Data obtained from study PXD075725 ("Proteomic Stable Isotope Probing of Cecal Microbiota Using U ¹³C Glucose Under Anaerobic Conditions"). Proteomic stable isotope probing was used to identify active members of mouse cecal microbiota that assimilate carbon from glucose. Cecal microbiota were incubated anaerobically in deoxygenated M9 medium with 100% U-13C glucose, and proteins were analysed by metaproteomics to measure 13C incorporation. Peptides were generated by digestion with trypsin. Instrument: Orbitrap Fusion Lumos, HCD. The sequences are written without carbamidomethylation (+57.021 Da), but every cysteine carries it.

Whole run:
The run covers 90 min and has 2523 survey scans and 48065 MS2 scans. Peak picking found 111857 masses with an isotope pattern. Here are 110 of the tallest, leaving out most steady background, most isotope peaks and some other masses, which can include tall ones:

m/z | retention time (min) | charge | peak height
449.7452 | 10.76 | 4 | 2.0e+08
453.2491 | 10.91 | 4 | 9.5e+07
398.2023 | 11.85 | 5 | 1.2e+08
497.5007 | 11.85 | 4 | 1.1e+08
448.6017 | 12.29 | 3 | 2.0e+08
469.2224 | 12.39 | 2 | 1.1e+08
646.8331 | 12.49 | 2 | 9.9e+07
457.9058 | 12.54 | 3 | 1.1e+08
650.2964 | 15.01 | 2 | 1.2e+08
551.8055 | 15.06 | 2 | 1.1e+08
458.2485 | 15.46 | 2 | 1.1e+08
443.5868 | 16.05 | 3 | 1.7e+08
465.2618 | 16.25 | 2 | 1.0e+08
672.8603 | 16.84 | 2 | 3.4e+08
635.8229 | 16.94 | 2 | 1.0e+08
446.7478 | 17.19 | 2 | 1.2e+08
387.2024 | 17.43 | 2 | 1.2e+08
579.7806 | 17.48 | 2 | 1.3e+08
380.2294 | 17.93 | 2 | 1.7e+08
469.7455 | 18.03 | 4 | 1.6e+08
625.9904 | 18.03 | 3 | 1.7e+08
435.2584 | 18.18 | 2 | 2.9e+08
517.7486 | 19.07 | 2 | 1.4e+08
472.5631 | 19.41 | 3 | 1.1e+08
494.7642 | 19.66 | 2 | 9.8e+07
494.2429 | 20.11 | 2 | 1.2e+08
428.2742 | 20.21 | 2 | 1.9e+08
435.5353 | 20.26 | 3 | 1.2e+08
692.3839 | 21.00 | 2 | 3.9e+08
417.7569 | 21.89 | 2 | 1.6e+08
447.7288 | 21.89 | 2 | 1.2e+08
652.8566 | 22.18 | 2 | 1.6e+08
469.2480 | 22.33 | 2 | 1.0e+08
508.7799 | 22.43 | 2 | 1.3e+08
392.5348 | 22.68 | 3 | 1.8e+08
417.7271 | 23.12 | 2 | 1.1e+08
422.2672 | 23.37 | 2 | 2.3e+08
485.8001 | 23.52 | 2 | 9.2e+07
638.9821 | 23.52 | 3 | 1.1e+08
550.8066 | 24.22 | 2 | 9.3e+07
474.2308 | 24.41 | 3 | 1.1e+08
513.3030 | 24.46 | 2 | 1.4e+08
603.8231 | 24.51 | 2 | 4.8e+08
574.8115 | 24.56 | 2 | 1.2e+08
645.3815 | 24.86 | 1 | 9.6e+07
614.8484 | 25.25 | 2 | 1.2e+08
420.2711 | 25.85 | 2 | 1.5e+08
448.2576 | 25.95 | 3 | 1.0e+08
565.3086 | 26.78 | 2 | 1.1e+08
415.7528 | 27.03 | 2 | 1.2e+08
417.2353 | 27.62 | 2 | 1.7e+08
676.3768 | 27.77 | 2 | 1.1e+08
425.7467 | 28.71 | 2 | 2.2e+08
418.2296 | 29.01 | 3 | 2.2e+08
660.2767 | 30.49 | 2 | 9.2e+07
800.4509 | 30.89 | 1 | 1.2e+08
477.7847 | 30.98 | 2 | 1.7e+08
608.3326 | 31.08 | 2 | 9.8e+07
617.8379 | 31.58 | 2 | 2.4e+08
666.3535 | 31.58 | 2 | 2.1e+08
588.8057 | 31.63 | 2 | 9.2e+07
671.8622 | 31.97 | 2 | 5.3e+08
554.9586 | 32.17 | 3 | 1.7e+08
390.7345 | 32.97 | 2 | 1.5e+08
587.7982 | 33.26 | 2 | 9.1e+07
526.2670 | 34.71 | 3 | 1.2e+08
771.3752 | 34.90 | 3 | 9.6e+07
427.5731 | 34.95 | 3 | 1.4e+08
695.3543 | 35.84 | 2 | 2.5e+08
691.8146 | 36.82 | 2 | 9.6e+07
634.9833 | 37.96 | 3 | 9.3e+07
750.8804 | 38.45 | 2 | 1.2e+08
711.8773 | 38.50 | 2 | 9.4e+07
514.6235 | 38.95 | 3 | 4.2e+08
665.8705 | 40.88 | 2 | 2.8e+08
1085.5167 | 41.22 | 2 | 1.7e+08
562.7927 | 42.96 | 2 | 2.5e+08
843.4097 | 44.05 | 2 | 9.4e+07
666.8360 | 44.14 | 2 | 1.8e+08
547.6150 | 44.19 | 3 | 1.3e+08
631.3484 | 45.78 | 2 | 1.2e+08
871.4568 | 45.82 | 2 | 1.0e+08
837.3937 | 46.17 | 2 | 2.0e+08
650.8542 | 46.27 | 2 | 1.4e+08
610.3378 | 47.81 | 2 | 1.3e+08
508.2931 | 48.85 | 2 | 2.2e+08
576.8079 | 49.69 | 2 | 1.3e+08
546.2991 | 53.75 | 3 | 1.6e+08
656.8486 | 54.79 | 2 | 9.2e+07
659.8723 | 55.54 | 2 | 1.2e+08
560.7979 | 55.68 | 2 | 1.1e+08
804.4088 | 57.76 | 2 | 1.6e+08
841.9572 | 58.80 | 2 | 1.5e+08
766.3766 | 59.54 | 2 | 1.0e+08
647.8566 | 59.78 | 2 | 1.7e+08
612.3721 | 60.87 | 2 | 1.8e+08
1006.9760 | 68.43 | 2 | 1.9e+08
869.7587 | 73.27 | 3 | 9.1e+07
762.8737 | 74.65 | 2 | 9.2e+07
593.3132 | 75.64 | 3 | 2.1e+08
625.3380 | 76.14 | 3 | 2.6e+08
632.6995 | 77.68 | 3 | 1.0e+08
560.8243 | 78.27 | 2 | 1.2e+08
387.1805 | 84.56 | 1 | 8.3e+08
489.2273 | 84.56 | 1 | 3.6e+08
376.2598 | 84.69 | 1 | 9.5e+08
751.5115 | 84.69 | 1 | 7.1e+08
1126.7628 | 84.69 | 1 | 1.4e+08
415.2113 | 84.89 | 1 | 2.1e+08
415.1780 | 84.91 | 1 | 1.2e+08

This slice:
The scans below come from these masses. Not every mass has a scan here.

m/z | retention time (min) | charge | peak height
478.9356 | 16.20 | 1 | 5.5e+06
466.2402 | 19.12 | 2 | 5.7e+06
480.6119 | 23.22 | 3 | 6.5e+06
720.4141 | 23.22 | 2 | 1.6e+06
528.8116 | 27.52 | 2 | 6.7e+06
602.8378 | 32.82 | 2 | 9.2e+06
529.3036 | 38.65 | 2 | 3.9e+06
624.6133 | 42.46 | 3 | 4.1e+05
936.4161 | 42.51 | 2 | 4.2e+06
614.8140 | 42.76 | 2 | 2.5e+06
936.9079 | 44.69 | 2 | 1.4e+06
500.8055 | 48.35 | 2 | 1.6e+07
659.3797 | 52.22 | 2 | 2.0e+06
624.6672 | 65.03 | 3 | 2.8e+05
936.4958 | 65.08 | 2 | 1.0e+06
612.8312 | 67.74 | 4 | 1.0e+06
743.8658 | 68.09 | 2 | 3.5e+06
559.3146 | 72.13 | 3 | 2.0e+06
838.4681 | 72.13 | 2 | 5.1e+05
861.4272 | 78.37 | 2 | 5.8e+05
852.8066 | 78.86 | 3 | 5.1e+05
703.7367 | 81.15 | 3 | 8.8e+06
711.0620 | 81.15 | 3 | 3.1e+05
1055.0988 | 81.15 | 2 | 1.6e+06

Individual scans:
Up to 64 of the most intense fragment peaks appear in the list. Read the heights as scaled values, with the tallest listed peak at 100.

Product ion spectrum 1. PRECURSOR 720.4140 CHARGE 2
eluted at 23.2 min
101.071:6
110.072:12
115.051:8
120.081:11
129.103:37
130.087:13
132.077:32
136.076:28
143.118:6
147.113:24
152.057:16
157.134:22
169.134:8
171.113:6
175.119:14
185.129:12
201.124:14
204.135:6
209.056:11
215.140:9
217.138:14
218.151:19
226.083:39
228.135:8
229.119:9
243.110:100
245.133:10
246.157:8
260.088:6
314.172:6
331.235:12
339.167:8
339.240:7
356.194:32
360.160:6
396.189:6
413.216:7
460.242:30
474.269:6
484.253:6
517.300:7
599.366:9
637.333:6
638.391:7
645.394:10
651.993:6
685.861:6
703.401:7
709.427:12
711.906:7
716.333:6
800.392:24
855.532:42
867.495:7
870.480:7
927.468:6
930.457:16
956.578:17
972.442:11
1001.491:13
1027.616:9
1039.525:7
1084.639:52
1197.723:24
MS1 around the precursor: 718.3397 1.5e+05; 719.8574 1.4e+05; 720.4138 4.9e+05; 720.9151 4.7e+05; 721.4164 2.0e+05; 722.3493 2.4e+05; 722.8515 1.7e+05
Interpreted peaks:
147.11,y1+
218.15,y2+
331.24,y3+
517.30,y5+
645.39,y6+
855.53,y8+
956.58,y9+
1027.62,y10+
1084.64,y11+
1197.72,y12+
599.37,y12++
243.11,b2+
356.19,b3+
413.22,b4+
484.25,b5+
129.10,y1-H2O+
130.09,y1-NH3+
201.12,y2-NH3+
226.08,b2-NH3+
339.17,b3-NH3+
396.19,b4-NH3+
711.91,prec-NH3++
143.12,int LG-CO
157.13,int LA-CO
171.11,int LG
185.13,int LA
229.12,int DL
339.24,int PIK
638.39,int PIKADL
101.07,Imm-Q
Shortlist: {"NQLGATPIKADLAK": "99%"}

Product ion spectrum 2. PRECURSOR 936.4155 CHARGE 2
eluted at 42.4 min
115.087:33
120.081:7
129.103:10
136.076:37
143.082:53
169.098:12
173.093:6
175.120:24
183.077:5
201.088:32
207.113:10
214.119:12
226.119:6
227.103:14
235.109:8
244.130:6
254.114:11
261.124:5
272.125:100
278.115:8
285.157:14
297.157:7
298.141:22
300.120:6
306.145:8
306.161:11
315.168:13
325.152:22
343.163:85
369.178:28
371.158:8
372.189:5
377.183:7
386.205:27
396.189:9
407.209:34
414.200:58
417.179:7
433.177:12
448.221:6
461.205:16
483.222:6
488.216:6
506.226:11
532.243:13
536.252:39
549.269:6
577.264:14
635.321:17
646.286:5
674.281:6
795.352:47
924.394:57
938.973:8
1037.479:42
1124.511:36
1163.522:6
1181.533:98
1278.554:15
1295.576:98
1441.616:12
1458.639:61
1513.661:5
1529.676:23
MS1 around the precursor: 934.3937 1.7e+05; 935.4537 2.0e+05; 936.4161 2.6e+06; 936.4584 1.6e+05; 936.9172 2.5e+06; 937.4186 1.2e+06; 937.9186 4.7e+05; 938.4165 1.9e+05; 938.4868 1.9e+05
Interpreted peaks:
175.12,y1+
306.16,y2+
407.21,y3+
536.25,y4+
635.32,y5+
795.35,y6+
924.39,y7+
1037.48,y8+
1124.51,y9+
1181.53,y10+
1295.58,y11+
1458.64,y12+
1529.68,y13+
143.08,b2+
272.13,b3+
343.16,b4+
414.20,b5+
577.26,b6+
1163.52,y10-H2O+
1278.55,y11-NH3+
1441.62,y12-NH3+
254.11,b3-H2O+
325.15,b4-H2O+
396.19,b5-H2O+
674.28,b7-NH3+
115.09,a2+
244.13,a3+
315.17,a4+
386.21,a5+
549.27,a6+
173.09,int AE-CO
183.08,int AE-H2O
201.09,int AE
207.11,int AY-CO
235.11,int AY
278.12,int YN
306.15,int AAY
372.19,int NGSL
461.21,int VETM
136.08,Imm-Y
Shortlist: {"AAEAAYNGSLECVETMR": "99%"}

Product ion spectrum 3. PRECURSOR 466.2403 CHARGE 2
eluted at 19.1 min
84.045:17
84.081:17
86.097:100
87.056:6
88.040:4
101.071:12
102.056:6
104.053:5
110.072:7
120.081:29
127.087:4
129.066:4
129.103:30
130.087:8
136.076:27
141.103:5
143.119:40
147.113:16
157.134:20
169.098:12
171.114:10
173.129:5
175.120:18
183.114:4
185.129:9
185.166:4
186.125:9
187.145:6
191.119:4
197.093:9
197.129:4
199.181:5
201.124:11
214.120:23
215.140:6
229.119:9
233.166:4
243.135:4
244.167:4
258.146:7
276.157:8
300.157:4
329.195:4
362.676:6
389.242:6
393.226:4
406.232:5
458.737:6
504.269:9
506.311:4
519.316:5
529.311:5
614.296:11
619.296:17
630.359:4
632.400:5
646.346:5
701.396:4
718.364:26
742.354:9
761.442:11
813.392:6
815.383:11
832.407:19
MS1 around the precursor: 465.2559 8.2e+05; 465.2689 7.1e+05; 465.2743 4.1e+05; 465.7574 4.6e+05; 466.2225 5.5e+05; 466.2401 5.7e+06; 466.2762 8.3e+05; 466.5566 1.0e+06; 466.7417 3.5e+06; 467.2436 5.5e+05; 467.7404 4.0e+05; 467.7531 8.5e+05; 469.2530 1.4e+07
Interpreted peaks:
147.11,y1+
276.16,y2+
389.24,y3+
504.27,y4+
619.30,y5+
718.36,y6+
832.41,y7+
214.12,b2+
129.10,y1-H2O+
130.09,y1-NH3+
258.15,y2-H2O+
815.38,y7-NH3+
197.09,b2-NH3+
186.13,a2+
84.05,Imm-E-H2O
84.08,Imm-K-NH3
86.10,Imm-L/I
87.06,Imm-N
88.04,Imm-D
102.06,Imm-E
Shortlist: {"VNVDDLEK": "99%"}
Apparently also in the isolation window: AVEILTSAK, 2+, precursor 466.28. Ions: b2+ 171.11, b3+ 300.16, y4+ 406.23, y5+ 519.32, y6+ 632.40, y7+ 761.44

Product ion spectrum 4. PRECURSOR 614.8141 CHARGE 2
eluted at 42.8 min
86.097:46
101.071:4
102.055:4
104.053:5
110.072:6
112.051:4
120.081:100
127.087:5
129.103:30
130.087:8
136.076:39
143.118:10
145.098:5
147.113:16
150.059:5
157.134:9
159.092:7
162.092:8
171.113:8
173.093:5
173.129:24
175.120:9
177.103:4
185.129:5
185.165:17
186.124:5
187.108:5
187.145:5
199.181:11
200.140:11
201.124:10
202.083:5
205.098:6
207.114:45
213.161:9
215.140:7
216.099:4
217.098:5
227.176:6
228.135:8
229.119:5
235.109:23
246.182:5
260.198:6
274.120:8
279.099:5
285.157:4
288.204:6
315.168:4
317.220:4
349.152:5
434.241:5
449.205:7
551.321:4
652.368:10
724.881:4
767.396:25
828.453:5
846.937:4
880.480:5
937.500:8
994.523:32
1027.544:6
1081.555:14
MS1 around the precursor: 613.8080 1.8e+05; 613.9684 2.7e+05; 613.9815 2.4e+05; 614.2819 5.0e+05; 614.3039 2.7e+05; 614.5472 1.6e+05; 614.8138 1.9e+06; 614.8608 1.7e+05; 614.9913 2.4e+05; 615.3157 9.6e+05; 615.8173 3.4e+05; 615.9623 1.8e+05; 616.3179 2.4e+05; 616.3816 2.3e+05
Interpreted peaks:
147.11,y1+
246.18,y2+
317.22,y3+
551.32,y5+
652.37,y6+
767.40,y7+
880.48,y8+
937.50,y9+
994.52,y10+
1081.56,y11+
235.11,b2+
349.15,b4+
129.10,y1-H2O+
130.09,y1-NH3+
217.10,b2-H2O+
274.12,b3-H2O+
207.11,a2+
143.12,int GL-CO
171.11,int GL
201.12,int LD-CO
202.08,int SGG
228.14,int GGL
229.12,int LD
315.17,int SGGL
86.10,Imm-L/I
120.08,Imm-F
Shortlist: {"FSGGLDTSFAVK": "99%"}

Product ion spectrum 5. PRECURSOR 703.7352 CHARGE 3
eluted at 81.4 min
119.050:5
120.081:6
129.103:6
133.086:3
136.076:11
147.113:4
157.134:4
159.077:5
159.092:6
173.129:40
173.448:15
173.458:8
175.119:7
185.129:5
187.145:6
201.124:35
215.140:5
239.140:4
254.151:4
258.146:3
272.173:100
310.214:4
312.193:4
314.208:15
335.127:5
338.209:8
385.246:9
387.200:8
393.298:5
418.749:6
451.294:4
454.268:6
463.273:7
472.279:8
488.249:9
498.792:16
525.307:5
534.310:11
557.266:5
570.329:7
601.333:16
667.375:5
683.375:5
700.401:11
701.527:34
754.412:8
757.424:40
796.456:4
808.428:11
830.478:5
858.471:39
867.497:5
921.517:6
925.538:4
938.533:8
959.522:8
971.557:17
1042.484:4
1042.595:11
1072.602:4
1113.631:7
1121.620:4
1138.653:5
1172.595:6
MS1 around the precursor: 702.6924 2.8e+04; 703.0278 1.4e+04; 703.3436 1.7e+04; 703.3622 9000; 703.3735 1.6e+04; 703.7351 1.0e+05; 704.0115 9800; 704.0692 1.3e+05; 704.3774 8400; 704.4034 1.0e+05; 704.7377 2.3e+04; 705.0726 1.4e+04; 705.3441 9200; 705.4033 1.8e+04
Interpreted peaks:
175.12,y1+
272.17,y2+
387.20,y3+
488.25,y4+
601.33,y5+
700.40,y6+
757.42,y7+
858.47,y8+
971.56,y9+
1042.60,y10+
1113.63,y11+
201.12,b2+
314.21,b3+
385.25,b4+
472.28,b5+
925.54,b10+
1138.65,b13+
683.38,y6-NH3+
454.27,b5-H2O+
173.13,a2+
157.13,int LA-CO
159.08,int AS
185.13,int LA
187.15,int LT-CO
215.14,int LT
258.15,int TGV
312.19,int PLT
525.31,int PLTAAA
Shortlist: {"TVLASPLTAAAAAITGVITDPR": "99%"}

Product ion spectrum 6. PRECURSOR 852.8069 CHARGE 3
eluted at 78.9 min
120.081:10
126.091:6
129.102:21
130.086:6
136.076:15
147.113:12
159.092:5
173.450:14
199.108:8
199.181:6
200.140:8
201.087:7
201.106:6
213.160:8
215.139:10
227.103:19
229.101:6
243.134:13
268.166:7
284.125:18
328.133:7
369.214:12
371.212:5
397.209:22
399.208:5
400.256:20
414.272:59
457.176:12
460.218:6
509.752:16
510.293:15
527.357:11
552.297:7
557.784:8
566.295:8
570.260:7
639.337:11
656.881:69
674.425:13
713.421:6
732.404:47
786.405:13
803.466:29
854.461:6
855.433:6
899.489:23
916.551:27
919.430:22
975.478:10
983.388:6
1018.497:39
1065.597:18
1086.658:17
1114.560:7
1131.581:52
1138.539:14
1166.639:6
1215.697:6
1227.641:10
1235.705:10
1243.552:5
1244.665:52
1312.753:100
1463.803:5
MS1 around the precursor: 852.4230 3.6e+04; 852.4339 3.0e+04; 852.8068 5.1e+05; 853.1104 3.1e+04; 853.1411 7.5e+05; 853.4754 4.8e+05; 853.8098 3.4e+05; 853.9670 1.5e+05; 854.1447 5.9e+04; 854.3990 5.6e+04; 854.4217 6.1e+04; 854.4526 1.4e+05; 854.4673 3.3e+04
Interpreted peaks:
147.11,y1+
414.27,y4+
527.36,y5+
674.43,y6+
803.47,y7+
916.55,y8+
1086.66,y10+
1215.70,y11+
1312.75,y12+
656.88,y12++
713.42,y13++
200.14,b2+
919.43,b9+
460.22,b9++
1018.50,b10+
509.75,b10++
1131.58,b11+
566.30,b11++
1244.67,b12+
129.10,y1-H2O+
130.09,y1-NH3+
1114.56,b11-NH3+
557.78,b11-NH3++
1227.64,b12-NH3+
199.11,int PE-CO
213.16,int VL
215.14,int IE-CO
227.10,int PE
243.13,int IE
268.17,int PAV
284.13,int PEG
397.21,int IPEG
510.29,int PEGLI
639.34,int PEGLIE
120.08,Imm-F
136.08,Imm-Y
Shortlist: {"AKDGNNYGVVLIPEGLIEFIPAVK": "99%"}

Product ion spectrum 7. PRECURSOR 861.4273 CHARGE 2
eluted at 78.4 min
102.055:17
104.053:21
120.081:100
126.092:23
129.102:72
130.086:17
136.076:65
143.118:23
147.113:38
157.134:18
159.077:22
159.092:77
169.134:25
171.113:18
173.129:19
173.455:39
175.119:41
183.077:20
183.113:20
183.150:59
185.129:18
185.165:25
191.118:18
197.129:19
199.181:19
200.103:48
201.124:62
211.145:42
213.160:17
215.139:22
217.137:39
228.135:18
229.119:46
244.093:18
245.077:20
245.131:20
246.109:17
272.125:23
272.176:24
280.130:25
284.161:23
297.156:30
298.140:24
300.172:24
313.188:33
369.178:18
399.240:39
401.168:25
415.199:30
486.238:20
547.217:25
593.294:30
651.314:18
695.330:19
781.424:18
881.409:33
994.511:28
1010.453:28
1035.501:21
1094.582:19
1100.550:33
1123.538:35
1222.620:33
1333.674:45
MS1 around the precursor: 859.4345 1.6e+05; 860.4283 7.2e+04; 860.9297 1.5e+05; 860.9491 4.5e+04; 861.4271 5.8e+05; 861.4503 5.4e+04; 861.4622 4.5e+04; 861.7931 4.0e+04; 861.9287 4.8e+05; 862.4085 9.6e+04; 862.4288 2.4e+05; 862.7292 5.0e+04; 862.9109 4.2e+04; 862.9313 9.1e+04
Interpreted peaks:
147.11,y1+
994.51,y8+
1222.62,y10+
272.13,b3+
401.17,b4+
130.09,y1-NH3+
129.10,a2+
102.06,Imm-E
120.08,Imm-F
Shortlist: {"VGDEVEVFIETLEDK": "90%"}

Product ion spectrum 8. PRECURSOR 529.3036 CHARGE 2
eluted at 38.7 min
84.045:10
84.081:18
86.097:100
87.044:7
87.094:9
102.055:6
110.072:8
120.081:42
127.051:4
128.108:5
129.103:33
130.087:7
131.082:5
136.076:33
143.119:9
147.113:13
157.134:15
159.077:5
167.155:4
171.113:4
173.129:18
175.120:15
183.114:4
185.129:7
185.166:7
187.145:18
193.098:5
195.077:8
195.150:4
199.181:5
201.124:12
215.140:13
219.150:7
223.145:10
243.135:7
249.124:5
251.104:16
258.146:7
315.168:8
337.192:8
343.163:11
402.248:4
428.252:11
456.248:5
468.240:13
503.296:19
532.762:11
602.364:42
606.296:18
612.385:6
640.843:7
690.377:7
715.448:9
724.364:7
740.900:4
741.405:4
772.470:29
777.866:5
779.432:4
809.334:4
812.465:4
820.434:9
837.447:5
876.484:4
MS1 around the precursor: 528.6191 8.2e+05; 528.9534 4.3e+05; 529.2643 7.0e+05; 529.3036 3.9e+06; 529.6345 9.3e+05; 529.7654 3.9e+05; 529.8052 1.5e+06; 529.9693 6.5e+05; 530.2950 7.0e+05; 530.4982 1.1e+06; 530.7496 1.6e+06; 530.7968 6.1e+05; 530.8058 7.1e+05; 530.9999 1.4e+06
Interpreted peaks:
175.12,y1+
402.25,y3+
503.30,y4+
602.36,y5+
715.45,y6+
772.47,y7+
343.16,b4+
456.25,b5+
258.15,a3+
315.17,a4+
428.25,a5+
84.05,Imm-Q-NH3
86.10,Imm-L/I
Shortlist: {"N[Deamidated]GLGIVTVQR": "98%"}

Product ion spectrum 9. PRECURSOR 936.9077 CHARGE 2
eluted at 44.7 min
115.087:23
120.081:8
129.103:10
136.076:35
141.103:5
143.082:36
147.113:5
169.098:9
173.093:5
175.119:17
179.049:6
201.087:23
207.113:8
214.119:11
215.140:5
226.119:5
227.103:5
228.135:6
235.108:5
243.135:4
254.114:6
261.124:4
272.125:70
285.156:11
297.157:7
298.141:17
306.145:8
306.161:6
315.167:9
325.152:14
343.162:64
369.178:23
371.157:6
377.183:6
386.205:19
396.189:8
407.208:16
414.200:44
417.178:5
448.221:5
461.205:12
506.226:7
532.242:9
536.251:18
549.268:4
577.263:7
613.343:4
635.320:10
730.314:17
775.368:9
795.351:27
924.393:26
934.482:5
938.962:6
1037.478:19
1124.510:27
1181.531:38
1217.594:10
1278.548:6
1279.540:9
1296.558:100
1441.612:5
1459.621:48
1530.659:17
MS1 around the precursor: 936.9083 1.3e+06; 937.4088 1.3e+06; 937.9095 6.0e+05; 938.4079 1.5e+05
Relative to scan 2, the neutral mass is about 0.98 Da heavier. The peaks in common include scan 2's y3+, y4+, y5+, y6+, y7+, y8+, y9+ and y10+. Moved by the same mass: that scan's y11+ to 1296.56, y12+ to 1459.62, y13+ to 1530.66.
Interpreted peaks:
175.12,y1+
306.16,y2+
407.21,y3+
536.25,y4+
635.32,y5+
795.35,y6+
924.39,y7+
1037.48,y8+
1124.51,y9+
1181.53,y10+
1296.56,y11+
1459.62,y12+
730.31,y12++
1530.66,y13+
143.08,b2+
272.13,b3+
343.16,b4+
414.20,b5+
577.26,b6+
1278.55,y11-H2O+
1279.54,y11-NH3+
1441.61,y12-H2O+
254.11,b3-H2O+
325.15,b4-H2O+
396.19,b5-H2O+
115.09,a2+
315.17,a4+
386.21,a5+
549.27,a6+
173.09,int AE-CO
201.09,int AE
207.11,int AY-CO
215.14,int LE-CO
235.11,int AY
243.14,int LE
306.15,int AAY
461.21,int VETM
136.08,Imm-Y
Shortlist: {"AAEAAYN[Deamidated]GSLECVETMR": "99%"}

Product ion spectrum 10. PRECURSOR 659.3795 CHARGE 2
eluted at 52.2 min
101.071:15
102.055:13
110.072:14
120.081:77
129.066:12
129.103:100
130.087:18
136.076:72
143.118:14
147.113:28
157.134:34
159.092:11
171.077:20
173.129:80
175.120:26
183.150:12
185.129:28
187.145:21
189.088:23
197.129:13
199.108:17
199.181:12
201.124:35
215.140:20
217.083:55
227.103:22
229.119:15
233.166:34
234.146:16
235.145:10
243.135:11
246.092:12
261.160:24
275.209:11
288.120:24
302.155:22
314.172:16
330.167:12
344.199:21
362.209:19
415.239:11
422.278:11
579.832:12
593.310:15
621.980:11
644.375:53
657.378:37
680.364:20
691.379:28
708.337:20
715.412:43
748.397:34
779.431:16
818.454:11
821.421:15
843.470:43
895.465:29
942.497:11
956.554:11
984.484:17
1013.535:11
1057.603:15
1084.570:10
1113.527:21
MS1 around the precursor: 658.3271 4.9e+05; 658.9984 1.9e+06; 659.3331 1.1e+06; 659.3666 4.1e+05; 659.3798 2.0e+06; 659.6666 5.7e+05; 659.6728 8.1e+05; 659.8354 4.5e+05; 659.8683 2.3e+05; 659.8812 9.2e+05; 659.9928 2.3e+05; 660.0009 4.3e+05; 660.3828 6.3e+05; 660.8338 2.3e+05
Interpreted peaks:
175.12,y1+
644.38,y6+
715.41,y7+
843.47,y8+
956.55,y9+
1057.60,y10+
261.16,b2+
362.21,b3+
344.20,b3-H2O+
233.17,a2+
101.07,Imm-Q
120.08,Imm-F
Shortlist: {"LFTLQAPVSVSR": "98%"}

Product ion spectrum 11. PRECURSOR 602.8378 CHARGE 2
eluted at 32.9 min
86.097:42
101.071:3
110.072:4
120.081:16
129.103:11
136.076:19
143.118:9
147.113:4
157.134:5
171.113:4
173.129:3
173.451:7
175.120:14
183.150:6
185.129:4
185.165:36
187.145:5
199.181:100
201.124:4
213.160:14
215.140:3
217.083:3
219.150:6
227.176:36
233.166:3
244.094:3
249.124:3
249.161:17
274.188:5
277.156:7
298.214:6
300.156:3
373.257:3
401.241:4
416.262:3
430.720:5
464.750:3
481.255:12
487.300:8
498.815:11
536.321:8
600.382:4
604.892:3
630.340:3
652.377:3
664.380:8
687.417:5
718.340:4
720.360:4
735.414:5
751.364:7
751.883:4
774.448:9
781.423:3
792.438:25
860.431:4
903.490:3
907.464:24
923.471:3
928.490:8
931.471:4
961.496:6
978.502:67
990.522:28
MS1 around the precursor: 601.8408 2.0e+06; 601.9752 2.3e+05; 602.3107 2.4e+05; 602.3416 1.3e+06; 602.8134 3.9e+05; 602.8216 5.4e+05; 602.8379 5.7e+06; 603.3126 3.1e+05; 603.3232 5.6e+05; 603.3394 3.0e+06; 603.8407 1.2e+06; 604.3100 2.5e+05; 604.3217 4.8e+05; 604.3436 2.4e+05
Interpreted peaks:
175.12,y1+
274.19,y2+
373.26,y3+
536.32,y4+
664.38,y5+
735.41,y6+
792.44,y7+
907.46,y8+
978.50,y9+
227.18,b2+
298.21,b3+
199.18,a2+
157.13,int IA-CO
185.13,int IA
244.09,int ADG
300.16,int IAD
86.10,Imm-L/I
101.07,Imm-Q
136.08,Imm-Y
Shortlist: {"LIADGAQYVVR": "99%"}
Apparently also in the isolation window: IVSESSIAAGIR, 2+, precursor 601.84. Ions: b2+ 213.16, y4+ 416.26, y5+ 487.30, y6+ 600.38, y7+ 687.42, y8+ 774.45, y9+ 903.49, y10+ 990.52

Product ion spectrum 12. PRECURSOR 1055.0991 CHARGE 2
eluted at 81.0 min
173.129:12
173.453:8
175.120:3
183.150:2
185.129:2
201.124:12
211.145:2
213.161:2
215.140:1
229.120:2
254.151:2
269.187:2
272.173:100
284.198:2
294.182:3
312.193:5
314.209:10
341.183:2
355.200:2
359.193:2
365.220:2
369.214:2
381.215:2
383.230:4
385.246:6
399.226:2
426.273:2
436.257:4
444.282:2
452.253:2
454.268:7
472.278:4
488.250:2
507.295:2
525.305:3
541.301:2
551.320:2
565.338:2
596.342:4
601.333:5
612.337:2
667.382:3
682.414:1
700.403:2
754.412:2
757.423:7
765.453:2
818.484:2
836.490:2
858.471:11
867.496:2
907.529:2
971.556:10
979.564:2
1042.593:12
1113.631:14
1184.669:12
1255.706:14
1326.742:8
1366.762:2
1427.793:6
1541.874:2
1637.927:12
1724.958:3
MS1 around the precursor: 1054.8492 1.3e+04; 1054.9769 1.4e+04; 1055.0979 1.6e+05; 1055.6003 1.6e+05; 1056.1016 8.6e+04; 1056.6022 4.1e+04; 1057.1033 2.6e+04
Same neutral mass as scan 5, at another charge and at about the same time. Shared peaks include that scan's y4+, y5+, y6+, y7+, y8+, y9+, y10+ and y11+.
Interpreted peaks:
175.12,y1+
272.17,y2+
488.25,y4+
601.33,y5+
700.40,y6+
757.42,y7+
858.47,y8+
971.56,y9+
1042.59,y10+
1113.63,y11+
1184.67,y12+
1255.71,y13+
1326.74,y14+
1427.79,y15+
1637.93,y17+
1724.96,y18+
201.12,b2+
314.21,b3+
385.25,b4+
472.28,b5+
682.41,b7+
454.27,b5-H2O+
551.32,b6-H2O+
765.45,b8-H2O+
836.49,b9-H2O+
907.53,b10-H2O+
173.13,a2+
444.28,a5+
183.15,int PL-CO
185.13,int LA
211.15,int PL
213.16,int VL
215.14,int LT
284.20,int VLA
294.18,int PLT-H2O
312.19,int PLT
369.21,int LASP
383.23,int PLTA
399.23,int SPLT
525.31,int PLTAAA
Shortlist: {"TVLASPLTAAAAAITGVITDPR": "99%"}

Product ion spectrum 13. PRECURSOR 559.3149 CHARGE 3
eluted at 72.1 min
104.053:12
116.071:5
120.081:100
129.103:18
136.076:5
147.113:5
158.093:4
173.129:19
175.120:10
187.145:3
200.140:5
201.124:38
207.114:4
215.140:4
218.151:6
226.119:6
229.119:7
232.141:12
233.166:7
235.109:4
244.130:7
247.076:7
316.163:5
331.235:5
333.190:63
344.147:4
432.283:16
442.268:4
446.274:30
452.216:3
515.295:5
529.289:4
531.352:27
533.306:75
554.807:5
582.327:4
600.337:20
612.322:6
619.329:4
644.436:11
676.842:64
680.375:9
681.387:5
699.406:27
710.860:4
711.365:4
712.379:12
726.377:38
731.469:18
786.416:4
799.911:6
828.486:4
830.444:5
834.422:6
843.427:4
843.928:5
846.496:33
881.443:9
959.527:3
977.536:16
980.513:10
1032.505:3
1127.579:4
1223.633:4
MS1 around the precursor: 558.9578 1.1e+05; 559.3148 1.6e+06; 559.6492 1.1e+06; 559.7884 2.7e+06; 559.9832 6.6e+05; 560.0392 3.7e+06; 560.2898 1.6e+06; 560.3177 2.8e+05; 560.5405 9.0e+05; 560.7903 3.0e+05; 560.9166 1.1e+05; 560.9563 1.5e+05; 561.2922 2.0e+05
Interpreted peaks:
147.11,y1+
218.15,y2+
331.24,y3+
432.28,y4+
531.35,y5+
644.44,y6+
731.47,y7+
846.50,y8+
977.54,y9+
200.14,b2+
442.27,b4+
600.34,b6+
699.41,b7+
830.44,b8+
1032.51,b10+
129.10,y1-H2O+
201.12,y2-NH3+
828.49,y8-H2O+
959.53,y9-H2O+
582.33,b6-H2O+
1127.58,b11-H2O+
104.05,Imm-M
Shortlist: {"AKELSAVMDSLVTLAK": "99%"}

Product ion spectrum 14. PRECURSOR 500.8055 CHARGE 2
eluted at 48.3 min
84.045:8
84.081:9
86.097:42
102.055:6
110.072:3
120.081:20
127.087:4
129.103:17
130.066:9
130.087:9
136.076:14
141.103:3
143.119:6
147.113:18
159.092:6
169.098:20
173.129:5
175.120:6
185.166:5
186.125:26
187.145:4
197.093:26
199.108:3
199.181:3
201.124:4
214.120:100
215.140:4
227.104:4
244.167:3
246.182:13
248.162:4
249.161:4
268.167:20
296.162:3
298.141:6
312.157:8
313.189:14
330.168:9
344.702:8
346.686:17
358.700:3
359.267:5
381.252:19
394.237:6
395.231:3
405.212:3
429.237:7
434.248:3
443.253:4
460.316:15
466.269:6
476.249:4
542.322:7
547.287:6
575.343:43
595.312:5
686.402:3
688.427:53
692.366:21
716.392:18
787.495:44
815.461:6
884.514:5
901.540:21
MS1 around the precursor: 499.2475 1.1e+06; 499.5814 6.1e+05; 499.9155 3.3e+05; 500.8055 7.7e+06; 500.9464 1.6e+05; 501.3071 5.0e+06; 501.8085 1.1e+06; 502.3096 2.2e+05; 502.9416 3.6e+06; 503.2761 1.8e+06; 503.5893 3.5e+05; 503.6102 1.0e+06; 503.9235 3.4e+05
Interpreted peaks:
147.11,y1+
246.18,y2+
359.27,y3+
460.32,y4+
575.34,y5+
688.43,y6+
787.50,y7+
901.54,y8+
214.12,b2+
313.19,b3+
129.10,y1-H2O+
130.09,y1-NH3+
884.51,y8-NH3+
197.09,b2-NH3+
296.16,b3-NH3+
186.13,a2+
187.15,int TL-CO
215.14,int TL
312.16,int LDT-H2O
330.17,int LDT
429.24,int VLDT
443.25,int LDTL
84.08,Imm-K-NH3
86.10,Imm-L/I
Shortlist: {"VNVLDTLVK": "99%"}

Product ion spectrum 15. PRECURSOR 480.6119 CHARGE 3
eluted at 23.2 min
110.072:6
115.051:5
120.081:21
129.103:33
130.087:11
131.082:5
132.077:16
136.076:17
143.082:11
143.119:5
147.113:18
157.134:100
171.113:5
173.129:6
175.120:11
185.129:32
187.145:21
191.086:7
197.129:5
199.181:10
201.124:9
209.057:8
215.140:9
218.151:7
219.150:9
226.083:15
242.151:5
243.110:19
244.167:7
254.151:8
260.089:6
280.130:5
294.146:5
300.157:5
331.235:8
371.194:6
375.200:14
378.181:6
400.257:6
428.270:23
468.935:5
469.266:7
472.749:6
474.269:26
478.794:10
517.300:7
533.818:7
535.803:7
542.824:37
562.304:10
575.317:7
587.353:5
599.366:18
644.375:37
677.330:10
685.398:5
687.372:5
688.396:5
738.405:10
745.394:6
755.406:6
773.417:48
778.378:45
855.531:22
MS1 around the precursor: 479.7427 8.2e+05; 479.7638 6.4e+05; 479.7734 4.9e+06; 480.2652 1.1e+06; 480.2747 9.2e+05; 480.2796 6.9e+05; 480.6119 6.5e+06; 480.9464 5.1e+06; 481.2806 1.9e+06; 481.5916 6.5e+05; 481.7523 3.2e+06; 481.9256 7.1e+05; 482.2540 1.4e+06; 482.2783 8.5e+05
Same neutral mass as scan 1, at another charge and at about the same time. The peaks in common include scan 1's b2+, y1+, y2+, y3+, y5+, y8+ and y12++.
Interpreted peaks:
147.11,y1+
218.15,y2+
331.24,y3+
517.30,y5+
855.53,y8+
428.27,y8++
478.79,y9++
542.82,y11++
599.37,y12++
243.11,b2+
129.10,y1-H2O+
130.09,y1-NH3+
201.12,y2-NH3+
533.82,y11-H2O++
226.08,b2-NH3+
242.15,int LGA
300.16,int ADL
371.19,int ADLA
Shortlist: {"NQLGATPIKADLAK": "99%"}

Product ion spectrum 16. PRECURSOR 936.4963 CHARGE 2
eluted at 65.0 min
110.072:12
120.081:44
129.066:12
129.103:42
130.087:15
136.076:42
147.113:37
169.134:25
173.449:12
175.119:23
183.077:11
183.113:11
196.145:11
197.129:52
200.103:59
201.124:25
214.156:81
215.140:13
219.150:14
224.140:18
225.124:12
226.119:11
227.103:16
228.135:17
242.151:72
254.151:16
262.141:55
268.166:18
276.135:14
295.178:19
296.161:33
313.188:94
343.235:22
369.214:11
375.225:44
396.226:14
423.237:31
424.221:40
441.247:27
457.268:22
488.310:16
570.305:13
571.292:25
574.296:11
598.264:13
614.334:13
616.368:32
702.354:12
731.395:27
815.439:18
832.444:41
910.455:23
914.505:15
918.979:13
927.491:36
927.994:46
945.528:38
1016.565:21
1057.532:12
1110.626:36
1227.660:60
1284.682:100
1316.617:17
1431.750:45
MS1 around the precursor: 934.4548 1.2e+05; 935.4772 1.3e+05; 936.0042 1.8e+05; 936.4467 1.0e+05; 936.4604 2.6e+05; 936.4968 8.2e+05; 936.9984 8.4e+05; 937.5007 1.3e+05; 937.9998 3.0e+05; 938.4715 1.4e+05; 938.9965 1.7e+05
Interpreted peaks:
147.11,y1+
262.14,y2+
375.23,y3+
488.31,y4+
616.37,y5+
731.40,y6+
832.44,y7+
945.53,y8+
1016.57,y9+
1227.66,y11+
614.33,y11++
1284.68,y12+
1431.75,y13+
242.15,b2+
313.19,b3+
441.25,b4+
129.10,y1-H2O+
130.09,y1-NH3+
224.14,b2-H2O+
225.12,b2-NH3+
295.18,b3-H2O+
296.16,b3-NH3+
423.24,b4-H2O+
424.22,b4-NH3+
570.31,b5-H2O+
571.29,b5-NH3+
214.16,a2+
927.49,prec-H2O++
927.99,prec-NH3++
197.13,int LT-H2O
200.10,int AQ
215.14,int LT
276.14,int QF
396.23,int PNAL
120.08,Imm-F
Shortlist: {"QLAQFGPNALTDQIIDK": "99%"}

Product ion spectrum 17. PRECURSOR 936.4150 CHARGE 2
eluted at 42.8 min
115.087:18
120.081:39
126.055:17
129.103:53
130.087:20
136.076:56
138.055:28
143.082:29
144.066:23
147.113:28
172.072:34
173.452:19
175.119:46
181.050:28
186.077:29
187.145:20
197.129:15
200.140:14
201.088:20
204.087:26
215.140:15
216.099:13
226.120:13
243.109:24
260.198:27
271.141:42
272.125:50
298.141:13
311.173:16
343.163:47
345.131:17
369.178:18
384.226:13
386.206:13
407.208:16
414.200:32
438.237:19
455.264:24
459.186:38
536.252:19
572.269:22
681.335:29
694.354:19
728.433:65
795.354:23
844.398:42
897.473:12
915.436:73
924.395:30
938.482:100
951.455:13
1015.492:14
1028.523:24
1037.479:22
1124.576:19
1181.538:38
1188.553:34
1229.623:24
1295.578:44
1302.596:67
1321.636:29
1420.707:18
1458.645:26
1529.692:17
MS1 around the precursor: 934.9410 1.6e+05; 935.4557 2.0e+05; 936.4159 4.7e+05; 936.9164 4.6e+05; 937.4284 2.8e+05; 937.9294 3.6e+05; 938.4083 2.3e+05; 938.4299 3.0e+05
The same precursor as scan 2 and at about the same time. Shared peaks include that scan's y4+, y6+, y7+, y8+, y10+, y11+, y12+ and y13+.
Interpreted peaks:
175.12,y1+
407.21,y3+
536.25,y4+
795.35,y6+
924.40,y7+
1037.48,y8+
1181.54,y10+
1295.58,y11+
1458.65,y12+
1529.69,y13+
143.08,b2+
272.13,b3+
343.16,b4+
414.20,b5+
115.09,a2+
386.21,a5+
136.08,Imm-Y
Shortlist: {"AAEAAYNGSLECVETMR": "99%"}

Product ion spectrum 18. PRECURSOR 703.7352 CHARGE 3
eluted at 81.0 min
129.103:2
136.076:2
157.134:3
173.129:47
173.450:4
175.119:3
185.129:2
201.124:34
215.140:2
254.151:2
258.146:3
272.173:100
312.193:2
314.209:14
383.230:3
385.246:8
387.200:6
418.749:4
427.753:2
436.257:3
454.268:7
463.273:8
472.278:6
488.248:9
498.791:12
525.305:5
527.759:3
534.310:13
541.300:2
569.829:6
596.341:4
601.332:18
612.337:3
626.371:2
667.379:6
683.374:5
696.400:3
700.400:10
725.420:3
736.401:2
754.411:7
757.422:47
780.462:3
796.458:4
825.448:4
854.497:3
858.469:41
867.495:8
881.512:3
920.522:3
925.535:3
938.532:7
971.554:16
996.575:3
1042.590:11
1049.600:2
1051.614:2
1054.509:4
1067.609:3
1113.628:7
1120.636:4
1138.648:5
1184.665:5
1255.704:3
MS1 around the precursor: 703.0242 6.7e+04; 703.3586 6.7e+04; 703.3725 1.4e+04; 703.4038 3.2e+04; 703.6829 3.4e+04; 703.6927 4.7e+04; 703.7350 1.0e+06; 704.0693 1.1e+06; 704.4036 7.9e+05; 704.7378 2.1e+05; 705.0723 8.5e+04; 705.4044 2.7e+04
The same precursor as scan 5 and at about the same time. The peaks in common include scan 5's y4+, y5+, y6+, y7+, y8+, y9+, y10+ and y11+.
Interpreted peaks:
175.12,y1+
272.17,y2+
387.20,y3+
488.25,y4+
601.33,y5+
700.40,y6+
757.42,y7+
858.47,y8+
971.55,y9+
1042.59,y10+
1113.63,y11+
1184.67,y12+
1255.70,y13+
201.12,b2+
314.21,b3+
385.25,b4+
472.28,b5+
854.50,b9+
925.54,b10+
996.58,b11+
1067.61,b12+
1138.65,b13+
683.37,y6-NH3+
454.27,b5-H2O+
1049.60,b12-H2O+
1120.64,b13-H2O+
173.13,a2+
157.13,int LA-CO
185.13,int LA
215.14,int LT
258.15,int TGV
312.19,int PLT
383.23,int PLTA
525.31,int PLTAAA
Shortlist: {"TVLASPLTAAAAAITGVITDPR": "99%"}

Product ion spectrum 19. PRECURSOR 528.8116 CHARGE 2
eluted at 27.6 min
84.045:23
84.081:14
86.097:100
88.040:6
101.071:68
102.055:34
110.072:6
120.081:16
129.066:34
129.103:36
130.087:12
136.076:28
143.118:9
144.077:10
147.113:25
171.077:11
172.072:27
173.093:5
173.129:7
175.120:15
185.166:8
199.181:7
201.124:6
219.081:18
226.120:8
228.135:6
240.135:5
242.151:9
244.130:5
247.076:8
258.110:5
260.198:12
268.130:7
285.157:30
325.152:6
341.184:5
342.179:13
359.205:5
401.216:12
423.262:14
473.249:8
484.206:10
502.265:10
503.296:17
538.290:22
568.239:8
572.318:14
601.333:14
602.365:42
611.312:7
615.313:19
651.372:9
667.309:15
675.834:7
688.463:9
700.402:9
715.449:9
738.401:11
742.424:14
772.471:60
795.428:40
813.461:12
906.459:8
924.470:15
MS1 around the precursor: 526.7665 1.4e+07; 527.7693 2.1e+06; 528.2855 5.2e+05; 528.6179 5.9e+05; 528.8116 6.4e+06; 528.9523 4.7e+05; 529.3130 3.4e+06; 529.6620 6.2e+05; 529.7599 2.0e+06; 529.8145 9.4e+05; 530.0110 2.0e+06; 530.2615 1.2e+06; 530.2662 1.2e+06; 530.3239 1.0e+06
Against scan 8, the neutral mass is about 0.98 Da lighter. Shared peaks include that scan's y1+, y4+, y5+, y6+ and y7+. Shifted by that mass: that scan's b4+ to 342.18.
Interpreted peaks:
175.12,y1+
503.30,y4+
602.37,y5+
715.45,y6+
772.47,y7+
172.07,b2+
285.16,b3+
342.18,b4+
268.13,b3-NH3+
325.15,b4-NH3+
144.08,a2+
228.14,int GLG
84.05,Imm-Q-NH3
86.10,Imm-L/I
101.07,Imm-Q
Shortlist: {"NGLGIVTVQR": "99%"}
Apparently also in the isolation window: ISHDDVVEYDDKVVTPER, 4+, precursor 529.76. Ions: b2+ 201.12, y3+ 401.22, y4+ 502.27, b5+ 568.24, y5+ 601.33, b6+ 667.31, y6+ 700.40

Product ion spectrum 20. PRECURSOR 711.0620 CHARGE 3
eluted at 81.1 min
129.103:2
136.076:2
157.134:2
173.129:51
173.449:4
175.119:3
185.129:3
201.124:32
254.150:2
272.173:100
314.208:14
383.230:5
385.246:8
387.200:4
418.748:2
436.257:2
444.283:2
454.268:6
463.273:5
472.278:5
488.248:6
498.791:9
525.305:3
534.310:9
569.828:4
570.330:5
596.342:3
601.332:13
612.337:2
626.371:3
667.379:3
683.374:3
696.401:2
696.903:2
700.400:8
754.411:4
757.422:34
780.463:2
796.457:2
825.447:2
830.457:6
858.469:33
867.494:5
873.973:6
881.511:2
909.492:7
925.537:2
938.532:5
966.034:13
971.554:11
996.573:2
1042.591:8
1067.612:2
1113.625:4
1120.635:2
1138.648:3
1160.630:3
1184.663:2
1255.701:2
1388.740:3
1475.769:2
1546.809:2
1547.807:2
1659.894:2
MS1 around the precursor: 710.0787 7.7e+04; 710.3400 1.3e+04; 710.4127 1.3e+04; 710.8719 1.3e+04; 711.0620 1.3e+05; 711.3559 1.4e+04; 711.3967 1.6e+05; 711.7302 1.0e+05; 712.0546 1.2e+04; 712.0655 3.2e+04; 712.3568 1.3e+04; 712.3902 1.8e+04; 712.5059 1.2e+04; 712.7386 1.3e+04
Interpreted peaks: no ion series assigned
Shortlist: no peptide assigned

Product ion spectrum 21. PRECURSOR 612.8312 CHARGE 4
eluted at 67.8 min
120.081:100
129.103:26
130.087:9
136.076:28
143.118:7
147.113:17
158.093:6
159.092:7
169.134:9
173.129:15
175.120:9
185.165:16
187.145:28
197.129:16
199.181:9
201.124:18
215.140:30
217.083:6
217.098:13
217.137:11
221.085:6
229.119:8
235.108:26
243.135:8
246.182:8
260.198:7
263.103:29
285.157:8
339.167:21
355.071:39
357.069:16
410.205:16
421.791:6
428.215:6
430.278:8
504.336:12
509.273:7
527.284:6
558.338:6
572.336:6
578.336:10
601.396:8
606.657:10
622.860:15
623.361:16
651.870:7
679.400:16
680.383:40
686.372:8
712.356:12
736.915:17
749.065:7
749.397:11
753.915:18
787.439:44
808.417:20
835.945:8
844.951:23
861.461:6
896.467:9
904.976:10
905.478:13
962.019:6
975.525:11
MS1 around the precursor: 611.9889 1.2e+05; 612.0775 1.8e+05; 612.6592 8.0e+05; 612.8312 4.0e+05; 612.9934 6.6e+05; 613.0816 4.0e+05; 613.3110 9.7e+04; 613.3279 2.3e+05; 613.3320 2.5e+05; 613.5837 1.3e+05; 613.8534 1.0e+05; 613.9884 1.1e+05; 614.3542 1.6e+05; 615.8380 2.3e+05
Interpreted peaks:
147.11,y1+
578.34,y11++
651.87,y12++
680.38,y13++
753.92,y14++
861.46,y16++
904.98,y17++
243.14,b2+
428.22,b4+
527.28,b5+
129.10,y1-H2O+
130.09,y1-NH3+
896.47,y17-NH3++
339.17,b3-H2O+
410.21,b4-H2O+
509.27,b5-H2O+
215.14,a2+
285.16,int NAV
120.08,Imm-F
905.48,y17++ isotope
Shortlist: {"EINAVLSNTFGFGGHNAAIIFKK": "90%"}

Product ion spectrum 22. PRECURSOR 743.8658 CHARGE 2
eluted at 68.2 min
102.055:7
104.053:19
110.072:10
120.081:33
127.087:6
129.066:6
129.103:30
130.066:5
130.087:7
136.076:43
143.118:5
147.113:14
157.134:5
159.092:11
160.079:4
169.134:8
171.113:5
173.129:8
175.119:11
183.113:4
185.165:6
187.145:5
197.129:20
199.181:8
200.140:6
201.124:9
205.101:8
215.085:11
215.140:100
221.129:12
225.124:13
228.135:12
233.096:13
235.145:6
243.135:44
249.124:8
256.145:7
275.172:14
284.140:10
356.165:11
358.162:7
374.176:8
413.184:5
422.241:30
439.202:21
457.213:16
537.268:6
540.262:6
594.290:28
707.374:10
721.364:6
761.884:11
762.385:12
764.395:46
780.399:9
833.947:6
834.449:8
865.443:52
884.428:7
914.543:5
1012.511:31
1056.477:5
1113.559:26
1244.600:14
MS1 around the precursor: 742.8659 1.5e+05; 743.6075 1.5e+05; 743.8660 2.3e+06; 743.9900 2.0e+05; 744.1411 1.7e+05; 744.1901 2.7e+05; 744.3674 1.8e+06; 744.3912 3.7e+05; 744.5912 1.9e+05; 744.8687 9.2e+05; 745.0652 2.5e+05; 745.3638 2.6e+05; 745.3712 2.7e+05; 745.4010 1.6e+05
Interpreted peaks:
147.11,y1+
275.17,y3+
422.24,y4+
537.27,y5+
594.29,y6+
707.37,y7+
764.40,y8+
865.44,y9+
1012.51,y10+
1113.56,y11+
1244.60,y12+
243.14,b2+
374.18,b3+
129.10,y1-H2O+
130.09,y1-NH3+
200.14,y2-H2O+
201.12,y2-NH3+
225.12,b2-H2O+
356.17,b3-H2O+
457.21,b4-H2O+
102.06,a1+
215.14,a2+
129.07,int GA
143.12,int GL-CO
171.11,int GL
205.10,int MT-CO
215.09,int MT-H2O
221.13,int TF-CO
228.14,int GLG
233.10,int MT
249.12,int TF
104.05,Imm-M
120.08,Imm-F
Shortlist: {"EIMTFTGLGDFGAK": "99%"}

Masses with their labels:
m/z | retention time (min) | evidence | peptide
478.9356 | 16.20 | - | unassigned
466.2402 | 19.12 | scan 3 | VNVDDLEK
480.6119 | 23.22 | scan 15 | NQLGATPIKADLAK
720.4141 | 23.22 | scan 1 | NQLGATPIKADLAK
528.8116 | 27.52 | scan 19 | NGLGIVTVQR
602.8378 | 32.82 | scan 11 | LIADGAQYVVR
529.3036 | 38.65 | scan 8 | N[Deamidated]GLGIVTVQR
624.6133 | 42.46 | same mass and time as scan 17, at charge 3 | AAEAAYNGSLECVETMR
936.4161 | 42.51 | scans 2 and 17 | AAEAAYNGSLECVETMR
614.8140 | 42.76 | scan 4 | FSGGLDTSFAVK
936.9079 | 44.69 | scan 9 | AAEAAYN[Deamidated]GSLECVETMR
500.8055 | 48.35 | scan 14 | VNVLDTLVK
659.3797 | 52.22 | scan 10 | LFTLQAPVSVSR
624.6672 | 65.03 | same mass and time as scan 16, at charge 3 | QLAQFGPNALTDQIIDK
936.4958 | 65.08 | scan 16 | QLAQFGPNALTDQIIDK
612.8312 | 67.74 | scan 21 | EINAVLSNTFGFGGHNAAIIFKK
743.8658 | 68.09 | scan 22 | EIMTFTGLGDFGAK
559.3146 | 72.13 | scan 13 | AKELSAVMDSLVTLAK
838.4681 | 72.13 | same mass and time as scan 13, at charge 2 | AKELSAVMDSLVTLAK
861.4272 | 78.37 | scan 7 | VGDEVEVFIETLEDK
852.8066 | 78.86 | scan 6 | AKDGNNYGVVLIPEGLIEFIPAVK
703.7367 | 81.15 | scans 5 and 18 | TVLASPLTAAAAAITGVITDPR
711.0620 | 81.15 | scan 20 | unassigned
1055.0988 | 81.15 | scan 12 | TVLASPLTAAAAAITGVITDPR